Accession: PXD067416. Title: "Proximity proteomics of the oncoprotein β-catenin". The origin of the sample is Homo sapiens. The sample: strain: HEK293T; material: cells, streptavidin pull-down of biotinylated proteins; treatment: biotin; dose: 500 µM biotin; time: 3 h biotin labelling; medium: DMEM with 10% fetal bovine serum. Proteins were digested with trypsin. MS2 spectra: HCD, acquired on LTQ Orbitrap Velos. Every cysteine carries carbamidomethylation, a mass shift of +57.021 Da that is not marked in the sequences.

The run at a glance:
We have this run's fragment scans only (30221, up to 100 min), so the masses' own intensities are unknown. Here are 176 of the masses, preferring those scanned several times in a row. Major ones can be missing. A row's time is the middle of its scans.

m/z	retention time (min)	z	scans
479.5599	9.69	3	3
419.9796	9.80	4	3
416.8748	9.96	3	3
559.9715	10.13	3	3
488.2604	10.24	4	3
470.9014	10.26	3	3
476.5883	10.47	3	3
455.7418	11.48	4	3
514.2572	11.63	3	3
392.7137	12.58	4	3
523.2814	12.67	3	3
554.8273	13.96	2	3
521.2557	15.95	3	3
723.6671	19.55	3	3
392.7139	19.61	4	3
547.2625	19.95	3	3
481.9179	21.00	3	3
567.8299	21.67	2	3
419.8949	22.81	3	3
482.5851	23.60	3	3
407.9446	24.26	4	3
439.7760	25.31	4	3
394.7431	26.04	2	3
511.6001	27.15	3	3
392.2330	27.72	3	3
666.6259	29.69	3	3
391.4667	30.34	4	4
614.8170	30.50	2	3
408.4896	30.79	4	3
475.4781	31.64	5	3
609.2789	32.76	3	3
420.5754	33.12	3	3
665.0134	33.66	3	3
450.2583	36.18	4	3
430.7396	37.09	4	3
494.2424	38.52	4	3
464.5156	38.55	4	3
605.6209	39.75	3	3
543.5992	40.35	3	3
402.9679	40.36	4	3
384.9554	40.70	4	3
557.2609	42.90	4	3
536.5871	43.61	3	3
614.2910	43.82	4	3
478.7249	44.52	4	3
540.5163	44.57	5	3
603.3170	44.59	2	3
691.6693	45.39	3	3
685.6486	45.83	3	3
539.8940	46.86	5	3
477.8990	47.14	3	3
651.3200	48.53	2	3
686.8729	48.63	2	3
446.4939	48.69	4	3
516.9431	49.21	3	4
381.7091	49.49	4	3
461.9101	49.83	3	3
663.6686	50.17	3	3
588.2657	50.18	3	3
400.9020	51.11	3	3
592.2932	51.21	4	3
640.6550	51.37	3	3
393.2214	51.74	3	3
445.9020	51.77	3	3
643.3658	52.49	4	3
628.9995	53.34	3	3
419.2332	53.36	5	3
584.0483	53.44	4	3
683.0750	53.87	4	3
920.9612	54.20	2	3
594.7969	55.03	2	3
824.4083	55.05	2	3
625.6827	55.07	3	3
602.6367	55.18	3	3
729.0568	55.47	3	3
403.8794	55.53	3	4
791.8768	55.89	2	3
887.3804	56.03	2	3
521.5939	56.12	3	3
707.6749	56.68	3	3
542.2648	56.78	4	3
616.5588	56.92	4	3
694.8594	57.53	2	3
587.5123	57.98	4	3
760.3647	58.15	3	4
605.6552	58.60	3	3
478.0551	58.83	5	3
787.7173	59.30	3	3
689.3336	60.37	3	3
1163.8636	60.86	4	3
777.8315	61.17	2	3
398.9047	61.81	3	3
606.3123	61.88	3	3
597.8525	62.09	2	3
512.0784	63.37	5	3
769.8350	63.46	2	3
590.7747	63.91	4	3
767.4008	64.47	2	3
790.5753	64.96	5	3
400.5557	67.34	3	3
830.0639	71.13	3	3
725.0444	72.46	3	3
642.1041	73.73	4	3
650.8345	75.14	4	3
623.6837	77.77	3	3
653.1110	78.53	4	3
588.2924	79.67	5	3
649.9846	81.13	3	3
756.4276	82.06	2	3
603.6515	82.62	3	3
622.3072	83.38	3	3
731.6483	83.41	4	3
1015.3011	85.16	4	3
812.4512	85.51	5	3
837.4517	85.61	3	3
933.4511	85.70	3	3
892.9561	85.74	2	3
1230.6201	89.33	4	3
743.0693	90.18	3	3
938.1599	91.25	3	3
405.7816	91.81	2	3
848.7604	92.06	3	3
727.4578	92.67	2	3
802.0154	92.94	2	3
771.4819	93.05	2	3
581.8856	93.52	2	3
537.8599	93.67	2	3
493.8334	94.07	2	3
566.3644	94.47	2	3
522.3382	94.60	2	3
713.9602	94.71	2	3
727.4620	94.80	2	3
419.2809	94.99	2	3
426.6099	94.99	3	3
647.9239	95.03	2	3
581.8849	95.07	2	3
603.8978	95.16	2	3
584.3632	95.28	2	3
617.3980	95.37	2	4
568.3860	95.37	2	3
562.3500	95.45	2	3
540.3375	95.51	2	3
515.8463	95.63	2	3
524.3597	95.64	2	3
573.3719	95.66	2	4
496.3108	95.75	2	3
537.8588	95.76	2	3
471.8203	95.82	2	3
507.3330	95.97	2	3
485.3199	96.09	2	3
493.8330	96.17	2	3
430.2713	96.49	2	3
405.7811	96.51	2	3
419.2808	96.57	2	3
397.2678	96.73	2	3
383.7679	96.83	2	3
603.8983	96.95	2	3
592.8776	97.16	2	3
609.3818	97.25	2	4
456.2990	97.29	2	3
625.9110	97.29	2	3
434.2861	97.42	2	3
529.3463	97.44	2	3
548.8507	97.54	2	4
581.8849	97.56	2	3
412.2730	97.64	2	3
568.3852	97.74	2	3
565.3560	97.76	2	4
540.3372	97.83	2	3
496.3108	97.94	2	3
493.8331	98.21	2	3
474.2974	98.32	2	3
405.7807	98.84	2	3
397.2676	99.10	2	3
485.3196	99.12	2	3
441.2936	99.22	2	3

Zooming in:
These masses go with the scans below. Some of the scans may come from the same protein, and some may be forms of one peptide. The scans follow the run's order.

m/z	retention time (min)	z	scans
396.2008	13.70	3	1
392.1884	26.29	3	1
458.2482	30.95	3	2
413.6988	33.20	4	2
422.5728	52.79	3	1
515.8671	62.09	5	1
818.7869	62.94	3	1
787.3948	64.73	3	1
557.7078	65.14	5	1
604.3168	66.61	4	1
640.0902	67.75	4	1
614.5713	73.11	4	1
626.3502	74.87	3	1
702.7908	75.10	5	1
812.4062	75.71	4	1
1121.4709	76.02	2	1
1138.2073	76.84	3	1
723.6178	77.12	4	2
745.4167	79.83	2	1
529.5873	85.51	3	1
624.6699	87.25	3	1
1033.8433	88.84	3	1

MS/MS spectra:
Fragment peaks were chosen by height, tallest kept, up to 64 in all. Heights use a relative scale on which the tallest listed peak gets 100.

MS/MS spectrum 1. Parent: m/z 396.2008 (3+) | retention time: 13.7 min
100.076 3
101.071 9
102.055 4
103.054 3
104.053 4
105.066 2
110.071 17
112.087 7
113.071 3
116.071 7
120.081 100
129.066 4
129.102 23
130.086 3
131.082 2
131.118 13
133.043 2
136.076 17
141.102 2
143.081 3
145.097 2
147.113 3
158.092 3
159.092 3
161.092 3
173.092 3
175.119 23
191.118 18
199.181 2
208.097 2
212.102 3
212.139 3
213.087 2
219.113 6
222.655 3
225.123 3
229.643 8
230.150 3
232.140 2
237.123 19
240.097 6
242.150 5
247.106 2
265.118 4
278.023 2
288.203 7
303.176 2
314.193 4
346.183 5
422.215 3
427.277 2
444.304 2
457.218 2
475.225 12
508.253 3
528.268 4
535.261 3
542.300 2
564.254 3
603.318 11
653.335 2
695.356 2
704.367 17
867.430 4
Rank 1: FATYTKENGR
Assignment confidence: 99%
Also possible: none
Peaks accounted for:
100.076 3 unassigned
101.071 9 unassigned
102.055 4 immonium E
103.054 3 unassigned
104.053 4 unassigned
105.066 2 unassigned
110.071 17 unassigned
112.087 7 immonium R-NH3
113.071 3 unassigned
116.071 7 unassigned
120.081 100 immonium F
129.066 4 unassigned
129.102 23 unassigned
130.086 3 unassigned
131.082 2 unassigned
131.118 13 unassigned
133.043 2 unassigned
136.076 17 immonium Y
141.102 2 unassigned
143.081 3 unassigned
145.097 2 int AT-CO
147.113 3 unassigned
158.092 3 y1-NH3
159.092 3 unassigned
161.092 3 unassigned
173.092 3 int AT
175.119 23 y1
191.118 18 a2
199.181 2 unassigned
208.097 2 unassigned
212.102 3 unassigned
212.139 3 int TK-H2O
213.087 2 unassigned
219.113 6 b2
222.655 3 unassigned
225.123 3 unassigned
229.643 8 unassigned
230.150 3 int TK
232.140 2 y2
237.123 19 int TY-CO
240.097 6 unassigned
242.150 5 unassigned
247.106 2 int TY-H2O
265.118 4 int TY
278.023 2 unassigned
288.203 7 unassigned
303.176 2 unassigned
314.193 4 unassigned
346.183 5 y3
422.215 3 unassigned
427.277 2 unassigned
444.304 2 unassigned
457.218 2 y4-H2O
475.225 12 y4
508.253 3 unassigned
528.268 4 unassigned
535.261 3 unassigned
542.300 2 unassigned
564.254 3 unassigned
603.318 11 y5
653.335 2 unassigned
695.356 2 unassigned
704.367 17 y6
867.430 4 y7

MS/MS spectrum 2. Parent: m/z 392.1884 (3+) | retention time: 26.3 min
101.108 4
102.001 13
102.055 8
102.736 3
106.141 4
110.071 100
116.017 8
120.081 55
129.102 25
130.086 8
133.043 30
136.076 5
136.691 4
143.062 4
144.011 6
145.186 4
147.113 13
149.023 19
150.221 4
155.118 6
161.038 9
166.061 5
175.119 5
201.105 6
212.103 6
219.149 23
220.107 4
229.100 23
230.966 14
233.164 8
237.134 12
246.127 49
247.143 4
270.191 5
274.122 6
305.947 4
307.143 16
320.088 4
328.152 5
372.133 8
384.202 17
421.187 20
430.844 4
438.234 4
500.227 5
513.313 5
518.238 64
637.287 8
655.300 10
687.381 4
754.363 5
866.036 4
Rank 1: CLFVHPNCK
Assignment confidence: 99%
Also possible: none
Peaks accounted for:
101.108 4 immonium K
102.001 13 unassigned
102.055 8 unassigned
102.736 3 unassigned
106.141 4 unassigned
110.071 100 immonium H
116.017 8 unassigned
120.081 55 immonium F
129.102 25 y1-H2O
130.086 8 y1-NH3
133.043 30 a1
136.076 5 unassigned
136.691 4 unassigned
143.062 4 unassigned
144.011 6 unassigned
145.186 4 unassigned
147.113 13 y1
149.023 19 unassigned
150.221 4 unassigned
155.118 6 unassigned
161.038 9 unassigned
166.061 5 unassigned
175.119 5 unassigned
201.105 6 unassigned
212.103 6 int PN
219.149 23 int FV-CO
220.107 4 unassigned
229.100 23 unassigned
230.966 14 unassigned
233.164 8 unassigned
237.134 12 int VH
246.127 49 a2
247.143 4 int FV
270.191 5 unassigned
274.122 6 b2
305.947 4 unassigned
307.143 16 y2
320.088 4 unassigned
328.152 5 y5 2+
372.133 8 int PNC
384.202 17 int FVH
421.187 20 b3
430.844 4 unassigned
438.234 4 unassigned
500.227 5 y4-H2O
513.313 5 unassigned
518.238 64 y4
637.287 8 unassigned
655.300 10 y5
687.381 4 unassigned
754.363 5 b6
866.036 4 unassigned

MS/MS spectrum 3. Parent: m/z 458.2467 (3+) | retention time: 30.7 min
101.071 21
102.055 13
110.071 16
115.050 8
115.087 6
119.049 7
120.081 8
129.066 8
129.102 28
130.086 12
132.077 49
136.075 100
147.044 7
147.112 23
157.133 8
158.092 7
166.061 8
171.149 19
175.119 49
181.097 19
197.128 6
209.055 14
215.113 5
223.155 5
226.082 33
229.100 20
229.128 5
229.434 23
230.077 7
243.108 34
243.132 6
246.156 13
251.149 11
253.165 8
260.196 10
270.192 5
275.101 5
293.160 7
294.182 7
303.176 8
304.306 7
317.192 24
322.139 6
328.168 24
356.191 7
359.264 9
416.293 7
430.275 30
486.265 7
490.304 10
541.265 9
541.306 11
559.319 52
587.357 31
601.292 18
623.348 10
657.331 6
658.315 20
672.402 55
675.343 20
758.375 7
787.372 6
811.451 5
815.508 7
Rank 1: LRSEDGQPMVLK
Assignment confidence: 99%
Also possible: none
Peaks accounted for:
101.071 21 immonium Q
102.055 13 immonium E
110.071 16 unassigned
115.050 8 unassigned
115.087 6 unassigned
119.049 7 unassigned
120.081 8 unassigned
129.066 8 unassigned
129.102 28 y1-H2O
130.086 12 y1-NH3
132.077 49 unassigned
136.075 100 unassigned
147.044 7 unassigned
147.112 23 y1
157.133 8 unassigned
158.092 7 unassigned
166.061 8 unassigned
171.149 19 unassigned
175.119 49 unassigned
181.097 19 unassigned
197.128 6 unassigned
209.055 14 unassigned
215.113 5 unassigned
223.155 5 unassigned
226.082 33 unassigned
229.100 20 unassigned
229.128 5 unassigned
229.434 23 unassigned
230.077 7 unassigned
243.108 34 unassigned
243.132 6 unassigned
246.156 13 unassigned
251.149 11 unassigned
253.165 8 b2-NH3
260.196 10 y2
270.192 5 b2
275.101 5 unassigned
293.160 7 unassigned
294.182 7 y5 2+
303.176 8 unassigned
304.306 7 unassigned
317.192 24 unassigned
322.139 6 unassigned
328.168 24 unassigned
356.191 7 unassigned
359.264 9 y3
416.293 7 unassigned
430.275 30 unassigned
486.265 7 b4
490.304 10 y4
541.265 9 unassigned
541.306 11 unassigned
559.319 52 unassigned
587.357 31 y5
601.292 18 b5
623.348 10 unassigned
657.331 6 unassigned
658.315 20 b6
672.402 55 unassigned
675.343 20 unassigned
758.375 7 unassigned
787.372 6 unassigned
811.451 5 unassigned
815.508 7 unassigned

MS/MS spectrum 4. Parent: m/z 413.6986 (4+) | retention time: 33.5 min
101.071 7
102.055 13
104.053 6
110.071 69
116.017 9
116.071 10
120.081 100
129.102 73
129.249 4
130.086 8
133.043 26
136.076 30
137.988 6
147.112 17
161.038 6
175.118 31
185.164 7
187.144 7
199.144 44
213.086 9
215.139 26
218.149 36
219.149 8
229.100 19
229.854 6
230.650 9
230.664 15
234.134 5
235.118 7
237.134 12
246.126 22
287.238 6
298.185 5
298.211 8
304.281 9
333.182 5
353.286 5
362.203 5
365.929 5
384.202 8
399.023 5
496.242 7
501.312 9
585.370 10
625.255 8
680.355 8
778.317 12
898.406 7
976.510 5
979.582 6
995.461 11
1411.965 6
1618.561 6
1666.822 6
Rank 1: CLFVHPNCKYDAK
Assignment confidence: 99%
Also possible: none
Peaks accounted for:
101.071 7 unassigned
102.055 13 unassigned
104.053 6 unassigned
110.071 69 immonium H
116.017 9 unassigned
116.071 10 unassigned
120.081 100 immonium F
129.102 73 y1-H2O
129.249 4 unassigned
130.086 8 y1-NH3
133.043 26 a1
136.076 30 immonium Y
137.988 6 unassigned
147.112 17 y1
161.038 6 unassigned
175.118 31 unassigned
185.164 7 unassigned
187.144 7 unassigned
199.144 44 unassigned
213.086 9 unassigned
215.139 26 unassigned
218.149 36 y2
219.149 8 unassigned
229.100 19 unassigned
229.854 6 unassigned
230.650 9 unassigned
230.664 15 unassigned
234.134 5 unassigned
235.118 7 int HP
237.134 12 int VH
246.126 22 a2
287.238 6 unassigned
298.185 5 unassigned
298.211 8 unassigned
304.281 9 unassigned
333.182 5 unassigned
353.286 5 unassigned
362.203 5 unassigned
365.929 5 unassigned
384.202 8 int FVH
399.023 5 unassigned
496.242 7 y4
501.312 9 unassigned
585.370 10 unassigned
625.255 8 unassigned
680.355 8 unassigned
778.317 12 int PNCKYD
898.406 7 y7
976.510 5 unassigned
979.582 6 unassigned
995.461 11 y8
1411.965 6 unassigned
1618.561 6 unassigned
1666.822 6 unassigned

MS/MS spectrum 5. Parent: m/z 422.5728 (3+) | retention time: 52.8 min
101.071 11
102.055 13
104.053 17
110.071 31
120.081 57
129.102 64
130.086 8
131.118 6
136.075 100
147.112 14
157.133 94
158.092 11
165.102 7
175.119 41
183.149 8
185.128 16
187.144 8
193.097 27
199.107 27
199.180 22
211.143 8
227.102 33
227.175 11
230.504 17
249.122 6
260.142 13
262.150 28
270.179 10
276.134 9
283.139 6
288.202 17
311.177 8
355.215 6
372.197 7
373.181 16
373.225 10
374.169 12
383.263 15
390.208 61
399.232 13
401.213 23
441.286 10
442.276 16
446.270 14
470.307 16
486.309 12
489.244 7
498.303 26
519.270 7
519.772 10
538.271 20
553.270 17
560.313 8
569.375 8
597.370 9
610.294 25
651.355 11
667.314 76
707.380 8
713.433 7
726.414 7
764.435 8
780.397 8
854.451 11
Rank 1: MKILLGGYQSR
Assignment confidence: 99%
Also possible: none
Peaks accounted for:
101.071 11 immonium Q
102.055 13 unassigned
104.053 17 immonium M
110.071 31 unassigned
120.081 57 unassigned
129.102 64 unassigned
130.086 8 unassigned
131.118 6 unassigned
136.075 100 immonium Y
147.112 14 unassigned
157.133 94 unassigned
158.092 11 y1-NH3
165.102 7 unassigned
175.119 41 y1
183.149 8 unassigned
185.128 16 unassigned
187.144 8 unassigned
193.097 27 unassigned
199.107 27 unassigned
199.180 22 unassigned
211.143 8 unassigned
227.102 33 unassigned
227.175 11 unassigned
230.504 17 unassigned
249.122 6 unassigned
260.142 13 b2
262.150 28 y2
270.179 10 unassigned
276.134 9 unassigned
283.139 6 unassigned
288.202 17 unassigned
311.177 8 unassigned
355.215 6 b3-H2O
372.197 7 y3-H2O
373.181 16 y3-NH3
373.225 10 b3
374.169 12 unassigned
383.263 15 unassigned
390.208 61 y3
399.232 13 unassigned
401.213 23 unassigned
441.286 10 unassigned
442.276 16 unassigned
446.270 14 unassigned
470.307 16 unassigned
486.309 12 b4
489.244 7 unassigned
498.303 26 unassigned
519.270 7 unassigned
519.772 10 unassigned
538.271 20 unassigned
553.270 17 y4
560.313 8 unassigned
569.375 8 unassigned
597.370 9 unassigned
610.294 25 y5
651.355 11 unassigned
667.314 76 y6
707.380 8 unassigned
713.433 7 b7
726.414 7 unassigned
764.435 8 unassigned
780.397 8 y7
854.451 11 unassigned
Likely co-fragmented peptide: LREVVETPLLHPER/4 at m/z 422.74, with 399.232 (b3) | 401.213 (y3) | 498.303 (b4) | 538.271 (y4) | 597.370 (b5) | 651.355 (y5) | 726.414 (b6) | 764.435 (y6)

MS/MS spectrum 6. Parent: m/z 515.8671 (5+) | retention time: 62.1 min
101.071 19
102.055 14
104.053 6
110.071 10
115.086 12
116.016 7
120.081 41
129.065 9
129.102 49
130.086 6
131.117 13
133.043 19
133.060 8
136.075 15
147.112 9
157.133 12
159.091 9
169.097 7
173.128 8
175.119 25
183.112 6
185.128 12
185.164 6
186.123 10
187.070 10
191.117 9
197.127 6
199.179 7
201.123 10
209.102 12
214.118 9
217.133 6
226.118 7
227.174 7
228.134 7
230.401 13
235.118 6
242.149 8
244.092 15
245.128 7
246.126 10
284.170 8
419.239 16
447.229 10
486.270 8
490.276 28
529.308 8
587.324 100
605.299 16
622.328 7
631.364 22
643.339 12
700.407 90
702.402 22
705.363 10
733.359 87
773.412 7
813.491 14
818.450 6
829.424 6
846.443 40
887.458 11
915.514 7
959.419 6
Rank 1: LKQSGEPFLQDGSCINVAPHLHK
Assignment confidence: 90%
Also possible: none
Peaks accounted for:
101.071 19 immonium Q
102.055 14 immonium E
104.053 6 unassigned
110.071 10 immonium H
115.086 12 unassigned
116.016 7 unassigned
120.081 41 immonium F
129.065 9 unassigned
129.102 49 y1-H2O
130.086 6 y1-NH3
131.117 13 unassigned
133.043 19 immonium C(cam)
133.060 8 unassigned
136.075 15 unassigned
147.112 9 y1
157.133 12 unassigned
159.091 9 unassigned
169.097 7 unassigned
173.128 8 unassigned
175.119 25 unassigned
183.112 6 unassigned
185.128 12 unassigned
185.164 6 unassigned
186.123 10 unassigned
187.070 10 unassigned
191.117 9 unassigned
197.127 6 unassigned
199.179 7 unassigned
201.123 10 unassigned
209.102 12 unassigned
214.118 9 unassigned
217.133 6 unassigned
226.118 7 unassigned
227.174 7 unassigned
228.134 7 unassigned
230.401 13 unassigned
235.118 6 unassigned
242.149 8 unassigned
244.092 15 unassigned
245.128 7 unassigned
246.126 10 unassigned
284.170 8 y2
419.239 16 unassigned
447.229 10 unassigned
486.270 8 unassigned
490.276 28 unassigned
529.308 8 unassigned
587.324 100 unassigned
605.299 16 unassigned
622.328 7 unassigned
631.364 22 y5
643.339 12 b6
700.407 90 unassigned
702.402 22 y6
705.363 10 unassigned
733.359 87 unassigned
773.412 7 unassigned
813.491 14 unassigned
818.450 6 unassigned
829.424 6 unassigned
846.443 40 unassigned
887.458 11 b8
915.514 7 y8
959.419 6 unassigned
Likely co-fragmented peptide: HAPLADQILAGNAVR/3 at m/z 515.96, with 175.119 (y1) | 209.102 (b2) | 419.239 (b4) | 490.276 (b5) | 587.324 (y6) | 605.299 (b6) | 700.407 (y7) | 733.359 (b7) | 813.491 (y8) | 846.443 (b8)

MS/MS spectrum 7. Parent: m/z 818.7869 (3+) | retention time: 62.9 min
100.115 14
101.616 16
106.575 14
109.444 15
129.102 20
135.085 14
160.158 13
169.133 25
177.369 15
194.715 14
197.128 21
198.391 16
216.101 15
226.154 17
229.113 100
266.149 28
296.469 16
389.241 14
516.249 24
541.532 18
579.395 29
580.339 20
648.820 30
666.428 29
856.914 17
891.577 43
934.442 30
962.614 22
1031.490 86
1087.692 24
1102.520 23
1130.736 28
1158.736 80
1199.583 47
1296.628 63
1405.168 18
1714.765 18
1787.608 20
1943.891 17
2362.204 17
Rank 1: RIPVLSPKPVAPPAPPSSSQLCR
Assignment confidence: 90%
Also possible: none
Peaks accounted for:
100.115 14 unassigned
101.616 16 unassigned
106.575 14 unassigned
109.444 15 unassigned
129.102 20 unassigned
135.085 14 unassigned
160.158 13 unassigned
169.133 25 int PV-CO
177.369 15 unassigned
194.715 14 unassigned
197.128 21 int PV
198.391 16 unassigned
216.101 15 unassigned
226.154 17 int PK
229.113 100 unassigned
266.149 28 int APP
296.469 16 unassigned
389.241 14 unassigned
516.249 24 y9 2+
541.532 18 unassigned
579.395 29 b5
580.339 20 unassigned
648.820 30 y12 2+
666.428 29 b6
856.914 17 unassigned
891.577 43 b8
934.442 30 y8
962.614 22 unassigned
1031.490 86 y9
1087.692 24 b10
1102.520 23 y10
1130.736 28 a11
1158.736 80 b11
1199.583 47 y11
1296.628 63 y12
1405.168 18 unassigned
1714.765 18 unassigned
1787.608 20 unassigned
1943.891 17 unassigned
2362.204 17 unassigned

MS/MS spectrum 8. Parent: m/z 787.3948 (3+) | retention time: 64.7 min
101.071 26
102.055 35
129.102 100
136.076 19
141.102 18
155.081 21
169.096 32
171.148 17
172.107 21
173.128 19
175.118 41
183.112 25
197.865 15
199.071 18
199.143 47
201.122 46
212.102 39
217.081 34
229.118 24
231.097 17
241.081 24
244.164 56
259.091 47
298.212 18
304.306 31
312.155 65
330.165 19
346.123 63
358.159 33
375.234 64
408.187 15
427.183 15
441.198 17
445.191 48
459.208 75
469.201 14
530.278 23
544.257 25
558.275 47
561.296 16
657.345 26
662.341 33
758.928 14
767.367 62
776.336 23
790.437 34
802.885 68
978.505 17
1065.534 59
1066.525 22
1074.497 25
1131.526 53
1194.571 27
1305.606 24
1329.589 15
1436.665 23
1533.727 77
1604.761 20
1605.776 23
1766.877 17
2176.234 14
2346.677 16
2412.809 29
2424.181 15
Rank 1: LSEEVVVAPNQESGMKTADSLR
Assignment confidence: 99%
Also possible: none
Peaks accounted for:
101.071 26 immonium Q
102.055 35 immonium E
129.102 100 unassigned
136.076 19 unassigned
141.102 18 int AP-CO
155.081 21 unassigned
169.096 32 int AP
171.148 17 int VV-CO
172.107 21 unassigned
173.128 19 a2
175.118 41 y1
183.112 25 b2-H2O
197.865 15 unassigned
199.071 18 int SE-H2O
199.143 47 int VV
201.122 46 b2
212.102 39 int PN
217.081 34 int SE
229.118 24 int EV
231.097 17 int EE-CO
241.081 24 int EE-H2O
244.164 56 unassigned
259.091 47 int EE
298.212 18 int VVV
304.306 31 unassigned
312.155 65 b3-H2O
330.165 19 b3
346.123 63 int SEE
358.159 33 int EEV
375.234 64 y3
408.187 15 unassigned
427.183 15 unassigned
441.198 17 b4-H2O
445.191 48 int SEEV
459.208 75 b4
469.201 14 int PNQE
530.278 23 a5
544.257 25 unassigned
558.275 47 b5
561.296 16 y5
657.345 26 b6
662.341 33 y6
758.928 14 unassigned
767.367 62 y14 2+
776.336 23 unassigned
790.437 34 y7
802.885 68 y15 2+
978.505 17 y9
1065.534 59 y10
1066.525 22 unassigned
1074.497 25 unassigned
1131.526 53 unassigned
1194.571 27 y11
1305.606 24 y12-NH3
1329.589 15 unassigned
1436.665 23 y13
1533.727 77 y14
1604.761 20 y15
1605.776 23 y15 13C
1766.877 17 unassigned
2176.234 14 unassigned
2346.677 16 unassigned
2412.809 29 unassigned
2424.181 15 unassigned

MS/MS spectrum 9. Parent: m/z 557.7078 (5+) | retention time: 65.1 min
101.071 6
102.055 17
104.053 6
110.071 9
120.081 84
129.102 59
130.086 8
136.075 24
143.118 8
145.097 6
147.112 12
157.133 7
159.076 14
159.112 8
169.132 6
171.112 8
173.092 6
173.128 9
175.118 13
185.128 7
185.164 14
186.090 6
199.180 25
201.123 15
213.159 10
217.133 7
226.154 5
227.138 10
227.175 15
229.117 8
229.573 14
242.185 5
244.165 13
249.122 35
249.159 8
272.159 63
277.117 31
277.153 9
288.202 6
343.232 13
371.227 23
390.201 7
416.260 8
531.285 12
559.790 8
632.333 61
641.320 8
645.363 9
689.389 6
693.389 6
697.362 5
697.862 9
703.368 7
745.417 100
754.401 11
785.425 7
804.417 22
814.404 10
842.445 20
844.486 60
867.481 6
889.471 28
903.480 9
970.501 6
Rank 1: ILRPGGCLFLKEPVETAVDNNSKVK
Assignment confidence: 90%
Also possible: none
Peaks accounted for:
101.071 6 unassigned
102.055 17 immonium E
104.053 6 unassigned
110.071 9 unassigned
120.081 84 immonium F
129.102 59 y1-H2O
130.086 8 y1-NH3
136.075 24 unassigned
143.118 8 unassigned
145.097 6 unassigned
147.112 12 y1
157.133 7 unassigned
159.076 14 unassigned
159.112 8 unassigned
169.132 6 unassigned
171.112 8 unassigned
173.092 6 unassigned
173.128 9 unassigned
175.118 13 unassigned
185.128 7 unassigned
185.164 14 unassigned
186.090 6 unassigned
199.180 25 a2
201.123 15 unassigned
213.159 10 unassigned
217.133 7 unassigned
226.154 5 unassigned
227.138 10 unassigned
227.175 15 b2
229.117 8 unassigned
229.573 14 unassigned
242.185 5 unassigned
244.165 13 unassigned
249.122 35 unassigned
249.159 8 unassigned
272.159 63 unassigned
277.117 31 unassigned
277.153 9 unassigned
288.202 6 unassigned
343.232 13 unassigned
371.227 23 unassigned
390.201 7 unassigned
416.260 8 unassigned
531.285 12 unassigned
559.790 8 unassigned
632.333 61 unassigned
641.320 8 unassigned
645.363 9 unassigned
689.389 6 y6
693.389 6 unassigned
697.362 5 unassigned
697.862 9 unassigned
703.368 7 unassigned
745.417 100 unassigned
754.401 11 b7
785.425 7 unassigned
804.417 22 y7
814.404 10 unassigned
842.445 20 unassigned
844.486 60 unassigned
867.481 6 b8
889.471 28 unassigned
903.480 9 y8
970.501 6 unassigned
Likely co-fragmented peptide: FELYFQGPSSNKPR/3 at m/z 557.28, with 175.118 (y1) | 277.117 (b2) | 390.201 (b3) | 785.425 (y7) | 842.445 (y8) | 970.501 (y9)

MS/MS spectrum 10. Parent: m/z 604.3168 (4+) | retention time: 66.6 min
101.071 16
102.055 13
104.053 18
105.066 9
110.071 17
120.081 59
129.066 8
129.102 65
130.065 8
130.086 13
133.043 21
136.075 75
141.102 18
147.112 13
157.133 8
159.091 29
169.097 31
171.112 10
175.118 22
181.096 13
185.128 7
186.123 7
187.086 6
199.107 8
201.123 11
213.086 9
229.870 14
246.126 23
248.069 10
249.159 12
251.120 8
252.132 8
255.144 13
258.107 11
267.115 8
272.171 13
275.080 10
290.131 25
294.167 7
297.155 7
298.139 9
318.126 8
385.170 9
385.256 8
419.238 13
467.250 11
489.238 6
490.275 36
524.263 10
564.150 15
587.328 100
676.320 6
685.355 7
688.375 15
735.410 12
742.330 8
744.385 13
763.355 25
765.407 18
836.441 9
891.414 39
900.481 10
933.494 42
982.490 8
Rank 1: AGSSVDRKVPAESMPTLTPAFPR
Assignment confidence: 90%
Also possible: none
Peaks accounted for:
101.071 16 a2
102.055 13 immonium E
104.053 18 immonium M
105.066 9 unassigned
110.071 17 unassigned
120.081 59 immonium F
129.066 8 b2
129.102 65 unassigned
130.065 8 unassigned
130.086 13 unassigned
133.043 21 unassigned
136.075 75 unassigned
141.102 18 unassigned
147.112 13 unassigned
157.133 8 unassigned
159.091 29 unassigned
169.097 31 unassigned
171.112 10 unassigned
175.118 22 y1
181.096 13 unassigned
185.128 7 unassigned
186.123 7 unassigned
187.086 6 unassigned
199.107 8 unassigned
201.123 11 unassigned
213.086 9 unassigned
229.870 14 unassigned
246.126 23 unassigned
248.069 10 unassigned
249.159 12 unassigned
251.120 8 unassigned
252.132 8 unassigned
255.144 13 y2-NH3
258.107 11 unassigned
267.115 8 unassigned
272.171 13 y2
275.080 10 unassigned
290.131 25 unassigned
294.167 7 y5 2+
297.155 7 unassigned
298.139 9 int PAE
318.126 8 unassigned
385.170 9 int PAES
385.256 8 unassigned
419.238 13 y3
467.250 11 unassigned
489.238 6 unassigned
490.275 36 y4
524.263 10 unassigned
564.150 15 unassigned
587.328 100 y5
676.320 6 unassigned
685.355 7 unassigned
688.375 15 y6
735.410 12 unassigned
742.330 8 unassigned
744.385 13 unassigned
763.355 25 unassigned
765.407 18 unassigned
836.441 9 unassigned
891.414 39 unassigned
900.481 10 b9
933.494 42 unassigned
982.490 8 unassigned

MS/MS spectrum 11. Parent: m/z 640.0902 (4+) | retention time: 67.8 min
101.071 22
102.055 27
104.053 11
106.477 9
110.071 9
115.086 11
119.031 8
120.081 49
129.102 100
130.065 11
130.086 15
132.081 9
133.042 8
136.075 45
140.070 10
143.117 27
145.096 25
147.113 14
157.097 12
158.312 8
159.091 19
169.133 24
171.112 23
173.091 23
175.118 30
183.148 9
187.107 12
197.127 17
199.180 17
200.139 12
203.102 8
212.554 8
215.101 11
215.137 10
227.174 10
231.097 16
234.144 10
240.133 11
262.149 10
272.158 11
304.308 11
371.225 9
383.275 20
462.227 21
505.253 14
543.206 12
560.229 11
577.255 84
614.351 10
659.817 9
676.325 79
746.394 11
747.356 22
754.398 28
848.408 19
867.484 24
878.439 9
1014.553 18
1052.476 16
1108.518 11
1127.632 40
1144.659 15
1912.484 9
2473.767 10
Compared with scan 9, this peptide measures about 227.17 Da lighter. Recurring here: scan 9's b2, b7, b8 and y1. Moved by the same mass: scan 9's y6 to 462.227 (y4 here), y7 to 577.255 (y5 here), y8 to 676.325 (y6 here).
Rank 1: ILRPGGCLFLKEPVETAVDNNSK
Assignment confidence: 99%
Also possible: none
Peaks accounted for:
101.071 22 unassigned
102.055 27 immonium E
104.053 11 unassigned
106.477 9 unassigned
110.071 9 unassigned
115.086 11 unassigned
119.031 8 unassigned
120.081 49 immonium F
129.102 100 y1-H2O
130.065 11 unassigned
130.086 15 y1-NH3
132.081 9 unassigned
133.042 8 immonium C(cam)
136.075 45 unassigned
140.070 10 unassigned
143.117 27 unassigned
145.096 25 unassigned
147.113 14 y1
157.097 12 unassigned
158.312 8 unassigned
159.091 19 unassigned
169.133 24 unassigned
171.112 23 unassigned
173.091 23 unassigned
175.118 30 unassigned
183.148 9 unassigned
187.107 12 unassigned
197.127 17 unassigned
199.180 17 a2
200.139 12 unassigned
203.102 8 unassigned
212.554 8 unassigned
215.101 11 unassigned
215.137 10 unassigned
227.174 10 b2
231.097 16 unassigned
234.144 10 y2
240.133 11 unassigned
262.149 10 unassigned
272.158 11 int TAV
304.308 11 unassigned
371.225 9 int LKE
383.275 20 b3
462.227 21 y4
505.253 14 unassigned
543.206 12 unassigned
560.229 11 y5-NH3
577.255 84 y5
614.351 10 unassigned
659.817 9 unassigned
676.325 79 y6
746.394 11 unassigned
747.356 22 y7
754.398 28 b7
848.408 19 y8
867.484 24 b8
878.439 9 unassigned
1014.553 18 b9
1052.476 16 unassigned
1108.518 11 unassigned
1127.632 40 b10
1144.659 15 unassigned
1912.484 9 unassigned
2473.767 10 unassigned

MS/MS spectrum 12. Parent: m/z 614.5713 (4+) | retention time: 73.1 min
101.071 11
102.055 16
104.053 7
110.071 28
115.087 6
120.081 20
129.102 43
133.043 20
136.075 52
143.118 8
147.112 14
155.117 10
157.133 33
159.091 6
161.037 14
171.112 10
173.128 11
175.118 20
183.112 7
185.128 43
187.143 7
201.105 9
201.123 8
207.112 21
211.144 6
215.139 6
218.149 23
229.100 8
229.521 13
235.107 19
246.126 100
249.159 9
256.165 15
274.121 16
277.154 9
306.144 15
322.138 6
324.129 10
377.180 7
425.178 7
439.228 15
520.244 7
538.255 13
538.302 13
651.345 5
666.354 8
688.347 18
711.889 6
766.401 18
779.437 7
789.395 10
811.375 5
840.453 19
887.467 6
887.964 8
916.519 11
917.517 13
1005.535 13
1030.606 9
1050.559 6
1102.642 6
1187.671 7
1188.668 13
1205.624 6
Rank 1: CILTGHELPCRLPELQVYTR
Assignment confidence: 99%
Also possible: none
Peaks accounted for:
101.071 11 immonium Q
102.055 16 immonium E
104.053 7 unassigned
110.071 28 immonium H
115.087 6 unassigned
120.081 20 unassigned
129.102 43 unassigned
133.043 20 a1
136.075 52 immonium Y
143.118 8 unassigned
147.112 14 unassigned
155.117 10 unassigned
157.133 33 unassigned
159.091 6 unassigned
161.037 14 unassigned
171.112 10 unassigned
173.128 11 unassigned
175.118 20 y1
183.112 7 unassigned
185.128 43 unassigned
187.143 7 unassigned
201.105 9 unassigned
201.123 8 unassigned
207.112 21 unassigned
211.144 6 unassigned
215.139 6 unassigned
218.149 23 unassigned
229.100 8 unassigned
229.521 13 unassigned
235.107 19 unassigned
246.126 100 a2
249.159 9 unassigned
256.165 15 unassigned
274.121 16 b2
277.154 9 unassigned
306.144 15 unassigned
322.138 6 unassigned
324.129 10 int GHE
377.180 7 unassigned
425.178 7 int TGHE
439.228 15 y3
520.244 7 unassigned
538.255 13 unassigned
538.302 13 y4
651.345 5 unassigned
666.354 8 y5
688.347 18 unassigned
711.889 6 unassigned
766.401 18 y12 2+
779.437 7 y6
789.395 10 unassigned
811.375 5 b7
840.453 19 unassigned
887.467 6 y14 2+
887.964 8 y14 2+ 13C
916.519 11 unassigned
917.517 13 unassigned
1005.535 13 y8
1030.606 9 unassigned
1050.559 6 unassigned
1102.642 6 unassigned
1187.671 7 unassigned
1188.668 13 unassigned
1205.624 6 unassigned

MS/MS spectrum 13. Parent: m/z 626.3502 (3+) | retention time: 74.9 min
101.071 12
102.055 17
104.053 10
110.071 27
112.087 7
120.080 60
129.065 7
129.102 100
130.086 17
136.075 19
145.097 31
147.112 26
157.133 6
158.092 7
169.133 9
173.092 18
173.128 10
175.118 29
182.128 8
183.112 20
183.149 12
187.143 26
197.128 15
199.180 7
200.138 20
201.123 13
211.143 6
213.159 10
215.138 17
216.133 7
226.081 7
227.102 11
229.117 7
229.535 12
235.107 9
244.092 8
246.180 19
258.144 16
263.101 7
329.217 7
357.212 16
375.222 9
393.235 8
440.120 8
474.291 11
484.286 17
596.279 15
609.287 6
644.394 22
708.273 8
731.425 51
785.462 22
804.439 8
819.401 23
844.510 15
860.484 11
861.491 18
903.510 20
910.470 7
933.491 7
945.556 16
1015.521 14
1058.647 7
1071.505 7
Rank 1: TASKLCSALTLSGLVEVK
Assignment confidence: 99%
Also possible: none
Peaks accounted for:
101.071 12 unassigned
102.055 17 immonium E
104.053 10 unassigned
110.071 27 unassigned
112.087 7 unassigned
120.080 60 unassigned
129.065 7 unassigned
129.102 100 y1-H2O
130.086 17 y1-NH3
136.075 19 unassigned
145.097 31 a2
147.112 26 y1
157.133 6 unassigned
158.092 7 unassigned
169.133 9 unassigned
173.092 18 b2
173.128 10 unassigned
175.118 29 unassigned
182.128 8 unassigned
183.112 20 unassigned
183.149 12 unassigned
187.143 26 unassigned
197.128 15 unassigned
199.180 7 unassigned
200.138 20 unassigned
201.123 13 unassigned
211.143 6 unassigned
213.159 10 unassigned
215.138 17 unassigned
216.133 7 unassigned
226.081 7 unassigned
227.102 11 unassigned
229.117 7 unassigned
229.535 12 unassigned
235.107 9 unassigned
244.092 8 unassigned
246.180 19 y2
258.144 16 int LSG
263.101 7 unassigned
329.217 7 int SKL
357.212 16 y3-H2O
375.222 9 y3
393.235 8 unassigned
440.120 8 unassigned
474.291 11 y4
484.286 17 unassigned
596.279 15 unassigned
609.287 6 unassigned
644.394 22 y6
708.273 8 unassigned
731.425 51 y7
785.462 22 unassigned
804.439 8 unassigned
819.401 23 b8
844.510 15 y8
860.484 11 unassigned
861.491 18 unassigned
903.510 20 unassigned
910.470 7 unassigned
933.491 7 unassigned
945.556 16 y9
1015.521 14 b10-H2O
1058.647 7 y10
1071.505 7 unassigned

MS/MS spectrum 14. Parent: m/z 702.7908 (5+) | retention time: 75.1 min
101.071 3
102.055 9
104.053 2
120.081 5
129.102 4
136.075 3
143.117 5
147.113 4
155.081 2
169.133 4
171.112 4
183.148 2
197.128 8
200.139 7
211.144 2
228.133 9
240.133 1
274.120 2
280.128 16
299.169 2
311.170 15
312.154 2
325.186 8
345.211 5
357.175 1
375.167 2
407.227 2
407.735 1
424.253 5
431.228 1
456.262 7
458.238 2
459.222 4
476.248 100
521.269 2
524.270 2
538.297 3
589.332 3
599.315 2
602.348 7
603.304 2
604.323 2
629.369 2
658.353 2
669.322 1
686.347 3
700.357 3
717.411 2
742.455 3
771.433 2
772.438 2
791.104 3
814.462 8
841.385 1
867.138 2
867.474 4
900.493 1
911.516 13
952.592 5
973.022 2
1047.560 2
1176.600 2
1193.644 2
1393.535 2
Rank 1: AVQKDLPRPSEVNETILRPLNVEPPLTDLQK
Assignment confidence: 90%
Also possible: none
Peaks accounted for:
101.071 3 immonium Q
102.055 9 immonium E
104.053 2 unassigned
120.081 5 unassigned
129.102 4 y1-H2O
136.075 3 unassigned
143.117 5 a2
147.113 4 y1
155.081 2 unassigned
169.133 4 unassigned
171.112 4 b2
183.148 2 unassigned
197.128 8 unassigned
200.139 7 unassigned
211.144 2 unassigned
228.133 9 unassigned
240.133 1 unassigned
274.120 2 unassigned
280.128 16 unassigned
299.169 2 b3
311.170 15 unassigned
312.154 2 unassigned
325.186 8 unassigned
345.211 5 unassigned
357.175 1 unassigned
375.167 2 unassigned
407.227 2 unassigned
407.735 1 y7 2+
424.253 5 unassigned
431.228 1 unassigned
456.262 7 y8 2+
458.238 2 unassigned
459.222 4 unassigned
476.248 100 unassigned
521.269 2 unassigned
524.270 2 unassigned
538.297 3 b10-NH3 2+
589.332 3 unassigned
599.315 2 unassigned
602.348 7 unassigned
603.304 2 unassigned
604.323 2 y5
629.369 2 unassigned
658.353 2 unassigned
669.322 1 unassigned
686.347 3 unassigned
700.357 3 unassigned
717.411 2 y6
742.455 3 unassigned
771.433 2 unassigned
772.438 2 unassigned
791.104 3 b21 3+
814.462 8 y7
841.385 1 unassigned
867.138 2 b23 3+
867.474 4 b23 3+ 13C
900.493 1 unassigned
911.516 13 y8
952.592 5 unassigned
973.022 2 unassigned
1047.560 2 unassigned
1176.600 2 unassigned
1193.644 2 unassigned
1393.535 2 unassigned

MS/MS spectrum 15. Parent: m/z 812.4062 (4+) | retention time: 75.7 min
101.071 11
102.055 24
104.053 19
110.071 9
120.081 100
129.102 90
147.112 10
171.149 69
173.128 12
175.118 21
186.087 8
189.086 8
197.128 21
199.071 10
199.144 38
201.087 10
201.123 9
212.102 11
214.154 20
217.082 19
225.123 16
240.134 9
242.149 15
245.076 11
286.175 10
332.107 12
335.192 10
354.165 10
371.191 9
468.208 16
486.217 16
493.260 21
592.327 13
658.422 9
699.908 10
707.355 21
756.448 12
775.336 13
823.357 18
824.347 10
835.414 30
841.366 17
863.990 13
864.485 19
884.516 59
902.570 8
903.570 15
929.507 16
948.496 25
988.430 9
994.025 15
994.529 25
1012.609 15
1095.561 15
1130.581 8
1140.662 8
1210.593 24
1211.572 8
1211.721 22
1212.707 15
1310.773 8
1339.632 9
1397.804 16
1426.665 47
Rank 1: QLEDPNGSFSNAEMSELSVAQKPEKLLER
Assignment confidence: 99%
Also possible: none
Peaks accounted for:
101.071 11 a1
102.055 24 immonium E
104.053 19 immonium M
110.071 9 unassigned
120.081 100 immonium F
129.102 90 unassigned
147.112 10 unassigned
171.149 69 unassigned
173.128 12 unassigned
175.118 21 y1
186.087 8 unassigned
189.086 8 unassigned
197.128 21 unassigned
199.071 10 unassigned
199.144 38 unassigned
201.087 10 unassigned
201.123 9 unassigned
212.102 11 unassigned
214.154 20 a2
217.082 19 unassigned
225.123 16 b2-NH3
240.134 9 unassigned
242.149 15 b2
245.076 11 unassigned
286.175 10 unassigned
332.107 12 unassigned
335.192 10 unassigned
354.165 10 b3-NH3
371.191 9 b3
468.208 16 b4-H2O
486.217 16 b4
493.260 21 unassigned
592.327 13 unassigned
658.422 9 y5
699.908 10 unassigned
707.355 21 unassigned
756.448 12 unassigned
775.336 13 unassigned
823.357 18 b8-H2O
824.347 10 unassigned
835.414 30 unassigned
841.366 17 b8
863.990 13 y15 2+
864.485 19 y15 2+ 13C
884.516 59 y7
902.570 8 unassigned
903.570 15 unassigned
929.507 16 y16 2+
948.496 25 unassigned
988.430 9 b9
994.025 15 y17 2+
994.529 25 y17 2+ 13C
1012.609 15 y8
1095.561 15 unassigned
1130.581 8 unassigned
1140.662 8 y9
1210.593 24 unassigned
1211.572 8 unassigned
1211.721 22 unassigned
1212.707 15 unassigned
1310.773 8 y11
1339.632 9 unassigned
1397.804 16 y12
1426.665 47 unassigned
Likely co-fragmented peptide: VVSEDFLQDVSASTK/2 at m/z 812.90, with 147.112 (y1) | 199.144 (b2) | 286.175 (b3) | 335.192 (y3) | 493.260 (y5) | 592.327 (y6) | 707.355 (y7) | 835.414 (y8) | 948.496 (y9) | 1095.561 (y10) | 1210.593 (y11) | 1339.632 (y12) | 1426.665 (y13)

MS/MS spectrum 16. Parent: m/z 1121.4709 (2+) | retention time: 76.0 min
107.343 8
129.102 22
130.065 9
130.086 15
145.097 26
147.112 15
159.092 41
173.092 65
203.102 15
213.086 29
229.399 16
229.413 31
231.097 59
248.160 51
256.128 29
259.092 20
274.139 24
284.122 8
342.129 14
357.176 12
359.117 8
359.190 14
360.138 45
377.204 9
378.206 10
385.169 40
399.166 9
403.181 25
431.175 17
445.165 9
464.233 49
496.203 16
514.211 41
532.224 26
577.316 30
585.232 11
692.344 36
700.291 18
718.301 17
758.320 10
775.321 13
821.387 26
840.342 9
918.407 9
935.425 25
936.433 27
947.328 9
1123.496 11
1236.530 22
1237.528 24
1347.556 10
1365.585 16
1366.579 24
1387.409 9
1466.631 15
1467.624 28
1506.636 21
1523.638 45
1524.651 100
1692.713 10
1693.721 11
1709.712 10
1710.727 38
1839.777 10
Rank 1: TATEEWGTEDWNEDLSETK via the M+1 peak
Assignment confidence: 90%
Also possible: none
Peaks accounted for:
107.343 8 unassigned
129.102 22 y1-H2O
130.065 9 unassigned
130.086 15 y1-NH3
145.097 26 a2
147.112 15 y1
159.092 41 immonium W
173.092 65 b2
203.102 15 int TE-CO
213.086 29 int TE-H2O
229.399 16 unassigned
229.413 31 unassigned
231.097 59 int TE
248.160 51 y2
256.128 29 b3-H2O
259.092 20 int EE
274.139 24 b3
284.122 8 unassigned
342.129 14 int TEE-H2O
357.176 12 unassigned
359.117 8 int NED
359.190 14 y3-H2O
360.138 45 int TEE
377.204 9 y3
378.206 10 unassigned
385.169 40 b4-H2O
399.166 9 unassigned
403.181 25 b4
431.175 17 int ATEE
445.165 9 unassigned
464.233 49 y4
496.203 16 unassigned
514.211 41 b5-H2O
532.224 26 b5
577.316 30 y5
585.232 11 unassigned
692.344 36 y6
700.291 18 b6-H2O
718.301 17 b6
758.320 10 unassigned
775.321 13 b7
821.387 26 y7
840.342 9 unassigned
918.407 9 y8-NH3
935.425 25 y8
936.433 27 y8 13C
947.328 9 unassigned
1123.496 11 unassigned
1236.530 22 y10
1237.528 24 y10 13C
1347.556 10 y11-H2O
1365.585 16 y11
1366.579 24 y11 13C
1387.409 9 unassigned
1466.631 15 y12
1467.624 28 y12 13C
1506.636 21 unassigned
1523.638 45 y13
1524.651 100 y13 13C
1692.713 10 y14-NH3
1693.721 11 y14-NH3 13C
1709.712 10 y14
1710.727 38 y14 13C
1839.777 10 unassigned

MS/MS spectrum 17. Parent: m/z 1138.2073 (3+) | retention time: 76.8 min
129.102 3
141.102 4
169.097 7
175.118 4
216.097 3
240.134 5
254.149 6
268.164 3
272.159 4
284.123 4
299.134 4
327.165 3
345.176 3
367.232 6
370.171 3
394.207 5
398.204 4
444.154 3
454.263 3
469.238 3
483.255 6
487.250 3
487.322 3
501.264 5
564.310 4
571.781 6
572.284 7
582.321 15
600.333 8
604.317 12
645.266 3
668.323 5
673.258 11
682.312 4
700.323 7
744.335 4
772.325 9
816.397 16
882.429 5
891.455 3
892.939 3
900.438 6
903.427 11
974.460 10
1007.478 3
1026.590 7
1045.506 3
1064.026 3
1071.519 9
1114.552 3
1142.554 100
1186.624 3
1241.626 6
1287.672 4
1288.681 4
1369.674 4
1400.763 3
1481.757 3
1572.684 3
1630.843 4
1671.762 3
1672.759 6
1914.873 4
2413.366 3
Rank 1: ALSQTVPSSGTNGVSLPADCTGAVPAASPDTAAWR
Assignment confidence: 90%
Also possible: none
Peaks accounted for:
129.102 3 unassigned
141.102 4 int PA-CO
169.097 7 int PA
175.118 4 y1
216.097 3 int SQ
240.134 5 int PAA
254.149 6 b3-H2O
268.164 3 int AVP
272.159 4 b3
284.123 4 int PAD
299.134 4 unassigned
327.165 3 int PAAS
345.176 3 unassigned
367.232 6 unassigned
370.171 3 unassigned
394.207 5 unassigned
398.204 4 unassigned
444.154 3 int PADC
454.263 3 unassigned
469.238 3 unassigned
483.255 6 b5-H2O
487.250 3 unassigned
487.322 3 unassigned
501.264 5 b5
564.310 4 unassigned
571.781 6 y11 2+
572.284 7 y11 2+ 13C
582.321 15 b6-H2O
600.333 8 b6
604.317 12 y5
645.266 3 unassigned
668.323 5 unassigned
673.258 11 unassigned
682.312 4 unassigned
700.323 7 unassigned
744.335 4 unassigned
772.325 9 unassigned
816.397 16 y7
882.429 5 unassigned
891.455 3 unassigned
892.939 3 unassigned
900.438 6 unassigned
903.427 11 y8
974.460 10 y9
1007.478 3 unassigned
1026.590 7 unassigned
1045.506 3 y10
1064.026 3 unassigned
1071.519 9 unassigned
1114.552 3 unassigned
1142.554 100 y11
1186.624 3 unassigned
1241.626 6 y12
1287.672 4 unassigned
1288.681 4 unassigned
1369.674 4 y14
1400.763 3 unassigned
1481.757 3 b16-H2O
1572.684 3 unassigned
1630.843 4 unassigned
1671.762 3 unassigned
1672.759 6 unassigned
1914.873 4 unassigned
2413.366 3 unassigned

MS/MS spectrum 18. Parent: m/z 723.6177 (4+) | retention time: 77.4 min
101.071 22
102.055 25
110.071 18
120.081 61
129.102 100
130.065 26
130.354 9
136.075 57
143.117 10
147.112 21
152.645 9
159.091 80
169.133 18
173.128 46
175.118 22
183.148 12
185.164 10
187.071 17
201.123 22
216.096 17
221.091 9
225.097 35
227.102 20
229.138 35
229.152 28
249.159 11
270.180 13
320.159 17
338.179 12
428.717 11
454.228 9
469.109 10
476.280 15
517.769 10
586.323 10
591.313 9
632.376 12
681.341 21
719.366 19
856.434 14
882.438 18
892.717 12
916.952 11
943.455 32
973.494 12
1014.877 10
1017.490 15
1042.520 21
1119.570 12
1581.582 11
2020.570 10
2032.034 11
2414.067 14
Rank 1: VKIYQPEGEEGWLYGVVSHQDSITR via the M+1 peak
Assignment confidence: 90%
Also possible: none
Peaks accounted for:
101.071 22 immonium Q
102.055 25 immonium E
110.071 18 immonium H
120.081 61 unassigned
129.102 100 unassigned
130.065 26 unassigned
130.354 9 unassigned
136.075 57 immonium Y
143.117 10 unassigned
147.112 21 unassigned
152.645 9 unassigned
159.091 80 immonium W
169.133 18 unassigned
173.128 46 unassigned
175.118 22 y1
183.148 12 unassigned
185.164 10 unassigned
187.071 17 unassigned
201.123 22 unassigned
216.096 17 unassigned
221.091 9 unassigned
225.097 35 unassigned
227.102 20 unassigned
229.138 35 unassigned
229.152 28 unassigned
249.159 11 unassigned
270.180 13 unassigned
320.159 17 int YGV
338.179 12 unassigned
428.717 11 y7 2+
454.228 9 unassigned
469.109 10 unassigned
476.280 15 y4
517.769 10 unassigned
586.323 10 unassigned
591.313 9 y5
632.376 12 b5
681.341 21 y12 2+
719.366 19 y6
856.434 14 y7
882.438 18 unassigned
892.717 12 unassigned
916.952 11 unassigned
943.455 32 y8
973.494 12 unassigned
1014.877 10 unassigned
1017.490 15 unassigned
1042.520 21 y9
1119.570 12 unassigned
1581.582 11 unassigned
2020.570 10 unassigned
2032.034 11 unassigned
2414.067 14 unassigned

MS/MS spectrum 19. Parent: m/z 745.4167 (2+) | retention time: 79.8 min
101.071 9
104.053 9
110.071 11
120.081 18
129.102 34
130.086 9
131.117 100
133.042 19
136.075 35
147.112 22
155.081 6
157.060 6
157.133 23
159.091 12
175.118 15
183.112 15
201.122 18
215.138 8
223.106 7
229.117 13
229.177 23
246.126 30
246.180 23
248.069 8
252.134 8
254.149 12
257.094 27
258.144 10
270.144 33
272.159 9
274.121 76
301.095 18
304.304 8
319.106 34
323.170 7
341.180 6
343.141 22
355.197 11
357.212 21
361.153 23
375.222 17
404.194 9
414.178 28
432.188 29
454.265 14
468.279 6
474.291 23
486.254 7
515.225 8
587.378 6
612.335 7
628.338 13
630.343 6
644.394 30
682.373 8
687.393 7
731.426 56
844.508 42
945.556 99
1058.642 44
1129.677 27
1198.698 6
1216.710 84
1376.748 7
Compared with scan 13, this peptide measures about 387.21 Da lighter. Shared peaks include that scan's y2, y3, y4, y6, y7, y8, y9 and y10. Moved by the same mass: scan 13's b8 to 432.188 (b4 here).
Rank 1: LCSALTLSGLVEVK
Assignment confidence: 99%
Also possible: none
Peaks accounted for:
101.071 9 unassigned
104.053 9 unassigned
110.071 11 unassigned
120.081 18 unassigned
129.102 34 y1-H2O
130.086 9 y1-NH3
131.117 100 unassigned
133.042 19 immonium C(cam)
136.075 35 unassigned
147.112 22 y1
155.081 6 unassigned
157.060 6 unassigned
157.133 23 unassigned
159.091 12 unassigned
175.118 15 unassigned
183.112 15 int LS-H2O
201.122 18 int LS
215.138 8 int LT
223.106 7 unassigned
229.117 13 int VE
229.177 23 unassigned
246.126 30 a2
246.180 23 y2
248.069 8 int CS
252.134 8 unassigned
254.149 12 int SAL-H2O
257.094 27 unassigned
258.144 10 int LSG
270.144 33 unassigned
272.159 9 int SAL
274.121 76 b2
301.095 18 int CSA-H2O
304.304 8 unassigned
319.106 34 int CSA
323.170 7 unassigned
341.180 6 unassigned
343.141 22 b3-H2O
355.197 11 unassigned
357.212 21 y3-H2O
361.153 23 b3
375.222 17 y3
404.194 9 a4
414.178 28 b4-H2O
432.188 29 b4
454.265 14 unassigned
468.279 6 unassigned
474.291 23 y4
486.254 7 unassigned
515.225 8 unassigned
587.378 6 y5
612.335 7 unassigned
628.338 13 unassigned
630.343 6 unassigned
644.394 30 y6
682.373 8 unassigned
687.393 7 unassigned
731.426 56 y7
844.508 42 y8
945.556 99 y9
1058.642 44 y10
1129.677 27 y11
1198.698 6 y12-H2O
1216.710 84 y12
1376.748 7 y13

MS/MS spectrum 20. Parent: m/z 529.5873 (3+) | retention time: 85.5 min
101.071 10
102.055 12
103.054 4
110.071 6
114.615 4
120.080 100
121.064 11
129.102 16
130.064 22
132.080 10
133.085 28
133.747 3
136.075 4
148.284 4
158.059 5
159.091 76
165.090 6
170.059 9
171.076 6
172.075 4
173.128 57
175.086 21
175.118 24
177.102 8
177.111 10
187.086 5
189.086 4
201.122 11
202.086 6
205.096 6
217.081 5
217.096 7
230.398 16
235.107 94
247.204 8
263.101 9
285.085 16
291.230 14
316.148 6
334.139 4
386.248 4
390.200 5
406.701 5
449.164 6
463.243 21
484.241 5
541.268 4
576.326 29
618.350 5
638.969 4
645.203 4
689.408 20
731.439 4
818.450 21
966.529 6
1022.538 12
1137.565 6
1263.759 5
Rank 1: DFWDGFEIICKR via the M+1 peak
Assignment confidence: 99%
Also possible: none
Peaks accounted for:
101.071 10 unassigned
102.055 12 immonium E
103.054 4 unassigned
110.071 6 unassigned
114.615 4 unassigned
120.080 100 immonium F
121.064 11 unassigned
129.102 16 unassigned
130.064 22 unassigned
132.080 10 unassigned
133.085 28 unassigned
133.747 3 unassigned
136.075 4 unassigned
148.284 4 unassigned
158.059 5 unassigned
159.091 76 immonium W
165.090 6 unassigned
170.059 9 unassigned
171.076 6 unassigned
172.075 4 unassigned
173.128 57 unassigned
175.086 21 unassigned
175.118 24 y1
177.102 8 int GF-CO
177.111 10 unassigned
187.086 5 unassigned
189.086 4 unassigned
201.122 11 unassigned
202.086 6 unassigned
205.096 6 int GF
217.081 5 unassigned
217.096 7 unassigned
230.398 16 unassigned
235.107 94 a2
247.204 8 unassigned
263.101 9 b2
285.085 16 unassigned
291.230 14 unassigned
316.148 6 unassigned
334.139 4 int GFE
386.248 4 unassigned
390.200 5 int FEI
406.701 5 unassigned
449.164 6 int DGFE
463.243 21 y3
484.241 5 unassigned
541.268 4 unassigned
576.326 29 y4
618.350 5 unassigned
638.969 4 unassigned
645.203 4 unassigned
689.408 20 y5
731.439 4 unassigned
818.450 21 y6
966.529 6 unassigned
1022.538 12 y8
1137.565 6 y9
1263.759 5 unassigned

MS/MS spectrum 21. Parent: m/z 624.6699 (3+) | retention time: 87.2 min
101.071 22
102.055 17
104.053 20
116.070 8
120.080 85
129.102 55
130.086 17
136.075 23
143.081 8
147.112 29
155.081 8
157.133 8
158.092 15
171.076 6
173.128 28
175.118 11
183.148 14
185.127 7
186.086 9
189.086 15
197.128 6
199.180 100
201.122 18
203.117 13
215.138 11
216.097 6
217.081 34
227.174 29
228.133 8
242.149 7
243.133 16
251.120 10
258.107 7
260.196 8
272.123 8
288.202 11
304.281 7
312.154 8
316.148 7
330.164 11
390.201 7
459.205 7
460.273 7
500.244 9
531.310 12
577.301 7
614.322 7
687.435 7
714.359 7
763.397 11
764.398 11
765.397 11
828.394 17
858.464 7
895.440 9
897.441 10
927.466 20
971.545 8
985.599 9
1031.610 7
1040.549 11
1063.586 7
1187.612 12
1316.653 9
Rank 1: LLSEIEFLVNHMDLAK
Assignment confidence: 99%
Also possible: none
Peaks accounted for:
101.071 22 unassigned
102.055 17 immonium E
104.053 20 immonium M
116.070 8 unassigned
120.080 85 immonium F
129.102 55 y1-H2O
130.086 17 y1-NH3
136.075 23 unassigned
143.081 8 unassigned
147.112 29 y1
155.081 8 unassigned
157.133 8 unassigned
158.092 15 unassigned
171.076 6 unassigned
173.128 28 unassigned
175.118 11 unassigned
183.148 14 unassigned
185.127 7 unassigned
186.086 9 unassigned
189.086 15 unassigned
197.128 6 unassigned
199.180 100 a2
201.122 18 y2-NH3
203.117 13 unassigned
215.138 11 unassigned
216.097 6 unassigned
217.081 34 unassigned
227.174 29 b2
228.133 8 unassigned
242.149 7 unassigned
243.133 16 unassigned
251.120 10 unassigned
258.107 7 unassigned
260.196 8 unassigned
272.123 8 unassigned
288.202 11 unassigned
304.281 7 unassigned
312.154 8 int LSE-H2O
316.148 7 unassigned
330.164 11 int LSE
390.201 7 int IEF
459.205 7 int SEIE
460.273 7 unassigned
500.244 9 unassigned
531.310 12 unassigned
577.301 7 y5
614.322 7 unassigned
687.435 7 unassigned
714.359 7 y6
763.397 11 unassigned
764.398 11 unassigned
765.397 11 unassigned
828.394 17 y7
858.464 7 unassigned
895.440 9 unassigned
897.441 10 unassigned
927.466 20 y8
971.545 8 unassigned
985.599 9 unassigned
1031.610 7 unassigned
1040.549 11 y9
1063.586 7 unassigned
1187.612 12 y10
1316.653 9 y11

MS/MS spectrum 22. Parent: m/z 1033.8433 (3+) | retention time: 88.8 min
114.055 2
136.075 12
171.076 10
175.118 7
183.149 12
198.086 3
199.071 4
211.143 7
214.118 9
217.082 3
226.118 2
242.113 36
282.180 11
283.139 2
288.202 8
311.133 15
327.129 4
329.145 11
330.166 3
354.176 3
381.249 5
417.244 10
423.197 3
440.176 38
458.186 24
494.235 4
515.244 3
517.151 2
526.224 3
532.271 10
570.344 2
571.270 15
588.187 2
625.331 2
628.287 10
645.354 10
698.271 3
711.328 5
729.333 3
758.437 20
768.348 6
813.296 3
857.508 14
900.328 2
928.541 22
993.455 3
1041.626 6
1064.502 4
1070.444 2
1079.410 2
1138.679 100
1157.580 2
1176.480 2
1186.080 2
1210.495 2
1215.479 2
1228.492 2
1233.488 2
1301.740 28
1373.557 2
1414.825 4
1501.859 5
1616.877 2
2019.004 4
Rank 1: [Acetyl]-AGASELGTGPGAAGGDGDDSLYPIAVLIDELR
Assignment confidence: 99%
Also possible: none
Peaks accounted for:
114.055 2 b1
136.075 12 immonium Y
171.076 10 b2
175.118 7 y1
183.149 12 int PI-CO
198.086 3 unassigned
199.071 4 int SE-H2O
211.143 7 int PI
214.118 9 a3
217.082 3 int SE
226.118 2 int PGA
242.113 36 b3
282.180 11 int PIA
283.139 2 int GPGA
288.202 8 y2
311.133 15 b4-H2O
327.129 4 unassigned
329.145 11 b4
330.166 3 int SEL
354.176 3 int PGAAG
381.249 5 int PIAV
417.244 10 y3
423.197 3 unassigned
440.176 38 b5-H2O
458.186 24 b5
494.235 4 unassigned
515.244 3 y4-NH3
517.151 2 unassigned
526.224 3 unassigned
532.271 10 y4
570.344 2 unassigned
571.270 15 b6
588.187 2 unassigned
625.331 2 unassigned
628.287 10 b7
645.354 10 y5
698.271 3 unassigned
711.328 5 b8-H2O
729.333 3 b8
758.437 20 y6
768.348 6 b9-H2O
813.296 3 unassigned
857.508 14 y7
900.328 2 unassigned
928.541 22 y8
993.455 3 b12-H2O
1041.626 6 y9
1064.502 4 b13-H2O
1070.444 2 unassigned
1079.410 2 unassigned
1138.679 100 y10
1157.580 2 y23 2+
1176.480 2 unassigned
1186.080 2 y24 2+
1210.495 2 unassigned
1215.479 2 unassigned
1228.492 2 unassigned
1233.488 2 unassigned
1301.740 28 y11
1373.557 2 unassigned
1414.825 4 y12
1501.859 5 y13
1616.877 2 y14
2019.004 4 unassigned

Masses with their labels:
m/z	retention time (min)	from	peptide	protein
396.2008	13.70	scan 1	FATYTKENGR	KDM3B
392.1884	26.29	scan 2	CLFVHPNCK	ZC3H14
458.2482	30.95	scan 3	LRSEDGQPMVLK	KDM3B
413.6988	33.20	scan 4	CLFVHPNCKYDAK	ZC3H14
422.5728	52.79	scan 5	MKILLGGYQSR	CDC5L
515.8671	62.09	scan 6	LKQSGEPFLQDGSCINVAPHLHK	KDM3B
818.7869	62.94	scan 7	RIPVLSPKPVAPPAPPSSSQLCR	a variant or close relative of ZC3H14
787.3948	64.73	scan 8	LSEEVVVAPNQESGMKTADSLR	ZC3H14
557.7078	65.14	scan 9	ILRPGGCLFLKEPVETAVDNNSKVK	CIAPIN1
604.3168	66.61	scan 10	AGSSVDRKVPAESMPTLTPAFPR	KDM3B
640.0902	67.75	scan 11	ILRPGGCLFLKEPVETAVDNNSK	CIAPIN1
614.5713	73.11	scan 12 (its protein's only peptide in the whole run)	CILTGHELPCRLPELQVYTR	SURF2 (rests on one peptide)
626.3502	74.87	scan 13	TASKLCSALTLSGLVEVK	CIAPIN1
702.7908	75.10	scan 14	AVQKDLPRPSEVNETILRPLNVEPPLTDLQK	CDC5L
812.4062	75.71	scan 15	QLEDPNGSFSNAEMSELSVAQKPEKLLER	ZC3H14
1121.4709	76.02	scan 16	TATEEWGTEDWNEDLSETK via the M+1 peak	UBAP2L
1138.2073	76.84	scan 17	ALSQTVPSSGTNGVSLPADCTGAVPAASPDTAAWR	RANBP3
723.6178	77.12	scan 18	VKIYQPEGEEGWLYGVVSHQDSITR via the M+1 peak	KDM3B
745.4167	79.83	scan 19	LCSALTLSGLVEVK	CIAPIN1
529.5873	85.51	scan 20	DFWDGFEIICKR via the M+1 peak	KDM3B
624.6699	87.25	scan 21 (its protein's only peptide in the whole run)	LLSEIEFLVNHMDLAK	EXOC1 (rests on one peptide)
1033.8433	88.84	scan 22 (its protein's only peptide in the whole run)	[Acetyl]-AGASELGTGPGAAGGDGDDSLYPIAVLIDELR	PPP2R1B (rests on one peptide)

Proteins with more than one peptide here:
- Scans 1, 3, 6, 10, 18 and 20: 6 peptides of Lysine-specific demethylase 3B (KDM3B, Q7LBC6). These scans cover residues 203-227, 356-365, 585-607, 891-913 and 1461-1484 of its 1761 residues.
- Scans 2, 4, 7, 8 and 15: 5 peptides of Zinc finger CCCH domain-containing protein 14 (ZC3H14, Q6PJT7) or of its close relatives.
- Scans 5 and 14: 2 peptides of Cell division cycle 5-like protein (CDC5L, Q99459). These scans cover residues 540-570 and 717-727 of its 802 residues.
- Scans 9, 11, 13 and 19: 4 peptides of Anamorsin (CIAPIN1, Q6FI81). These scans cover residues 86-128 of its 312 residues.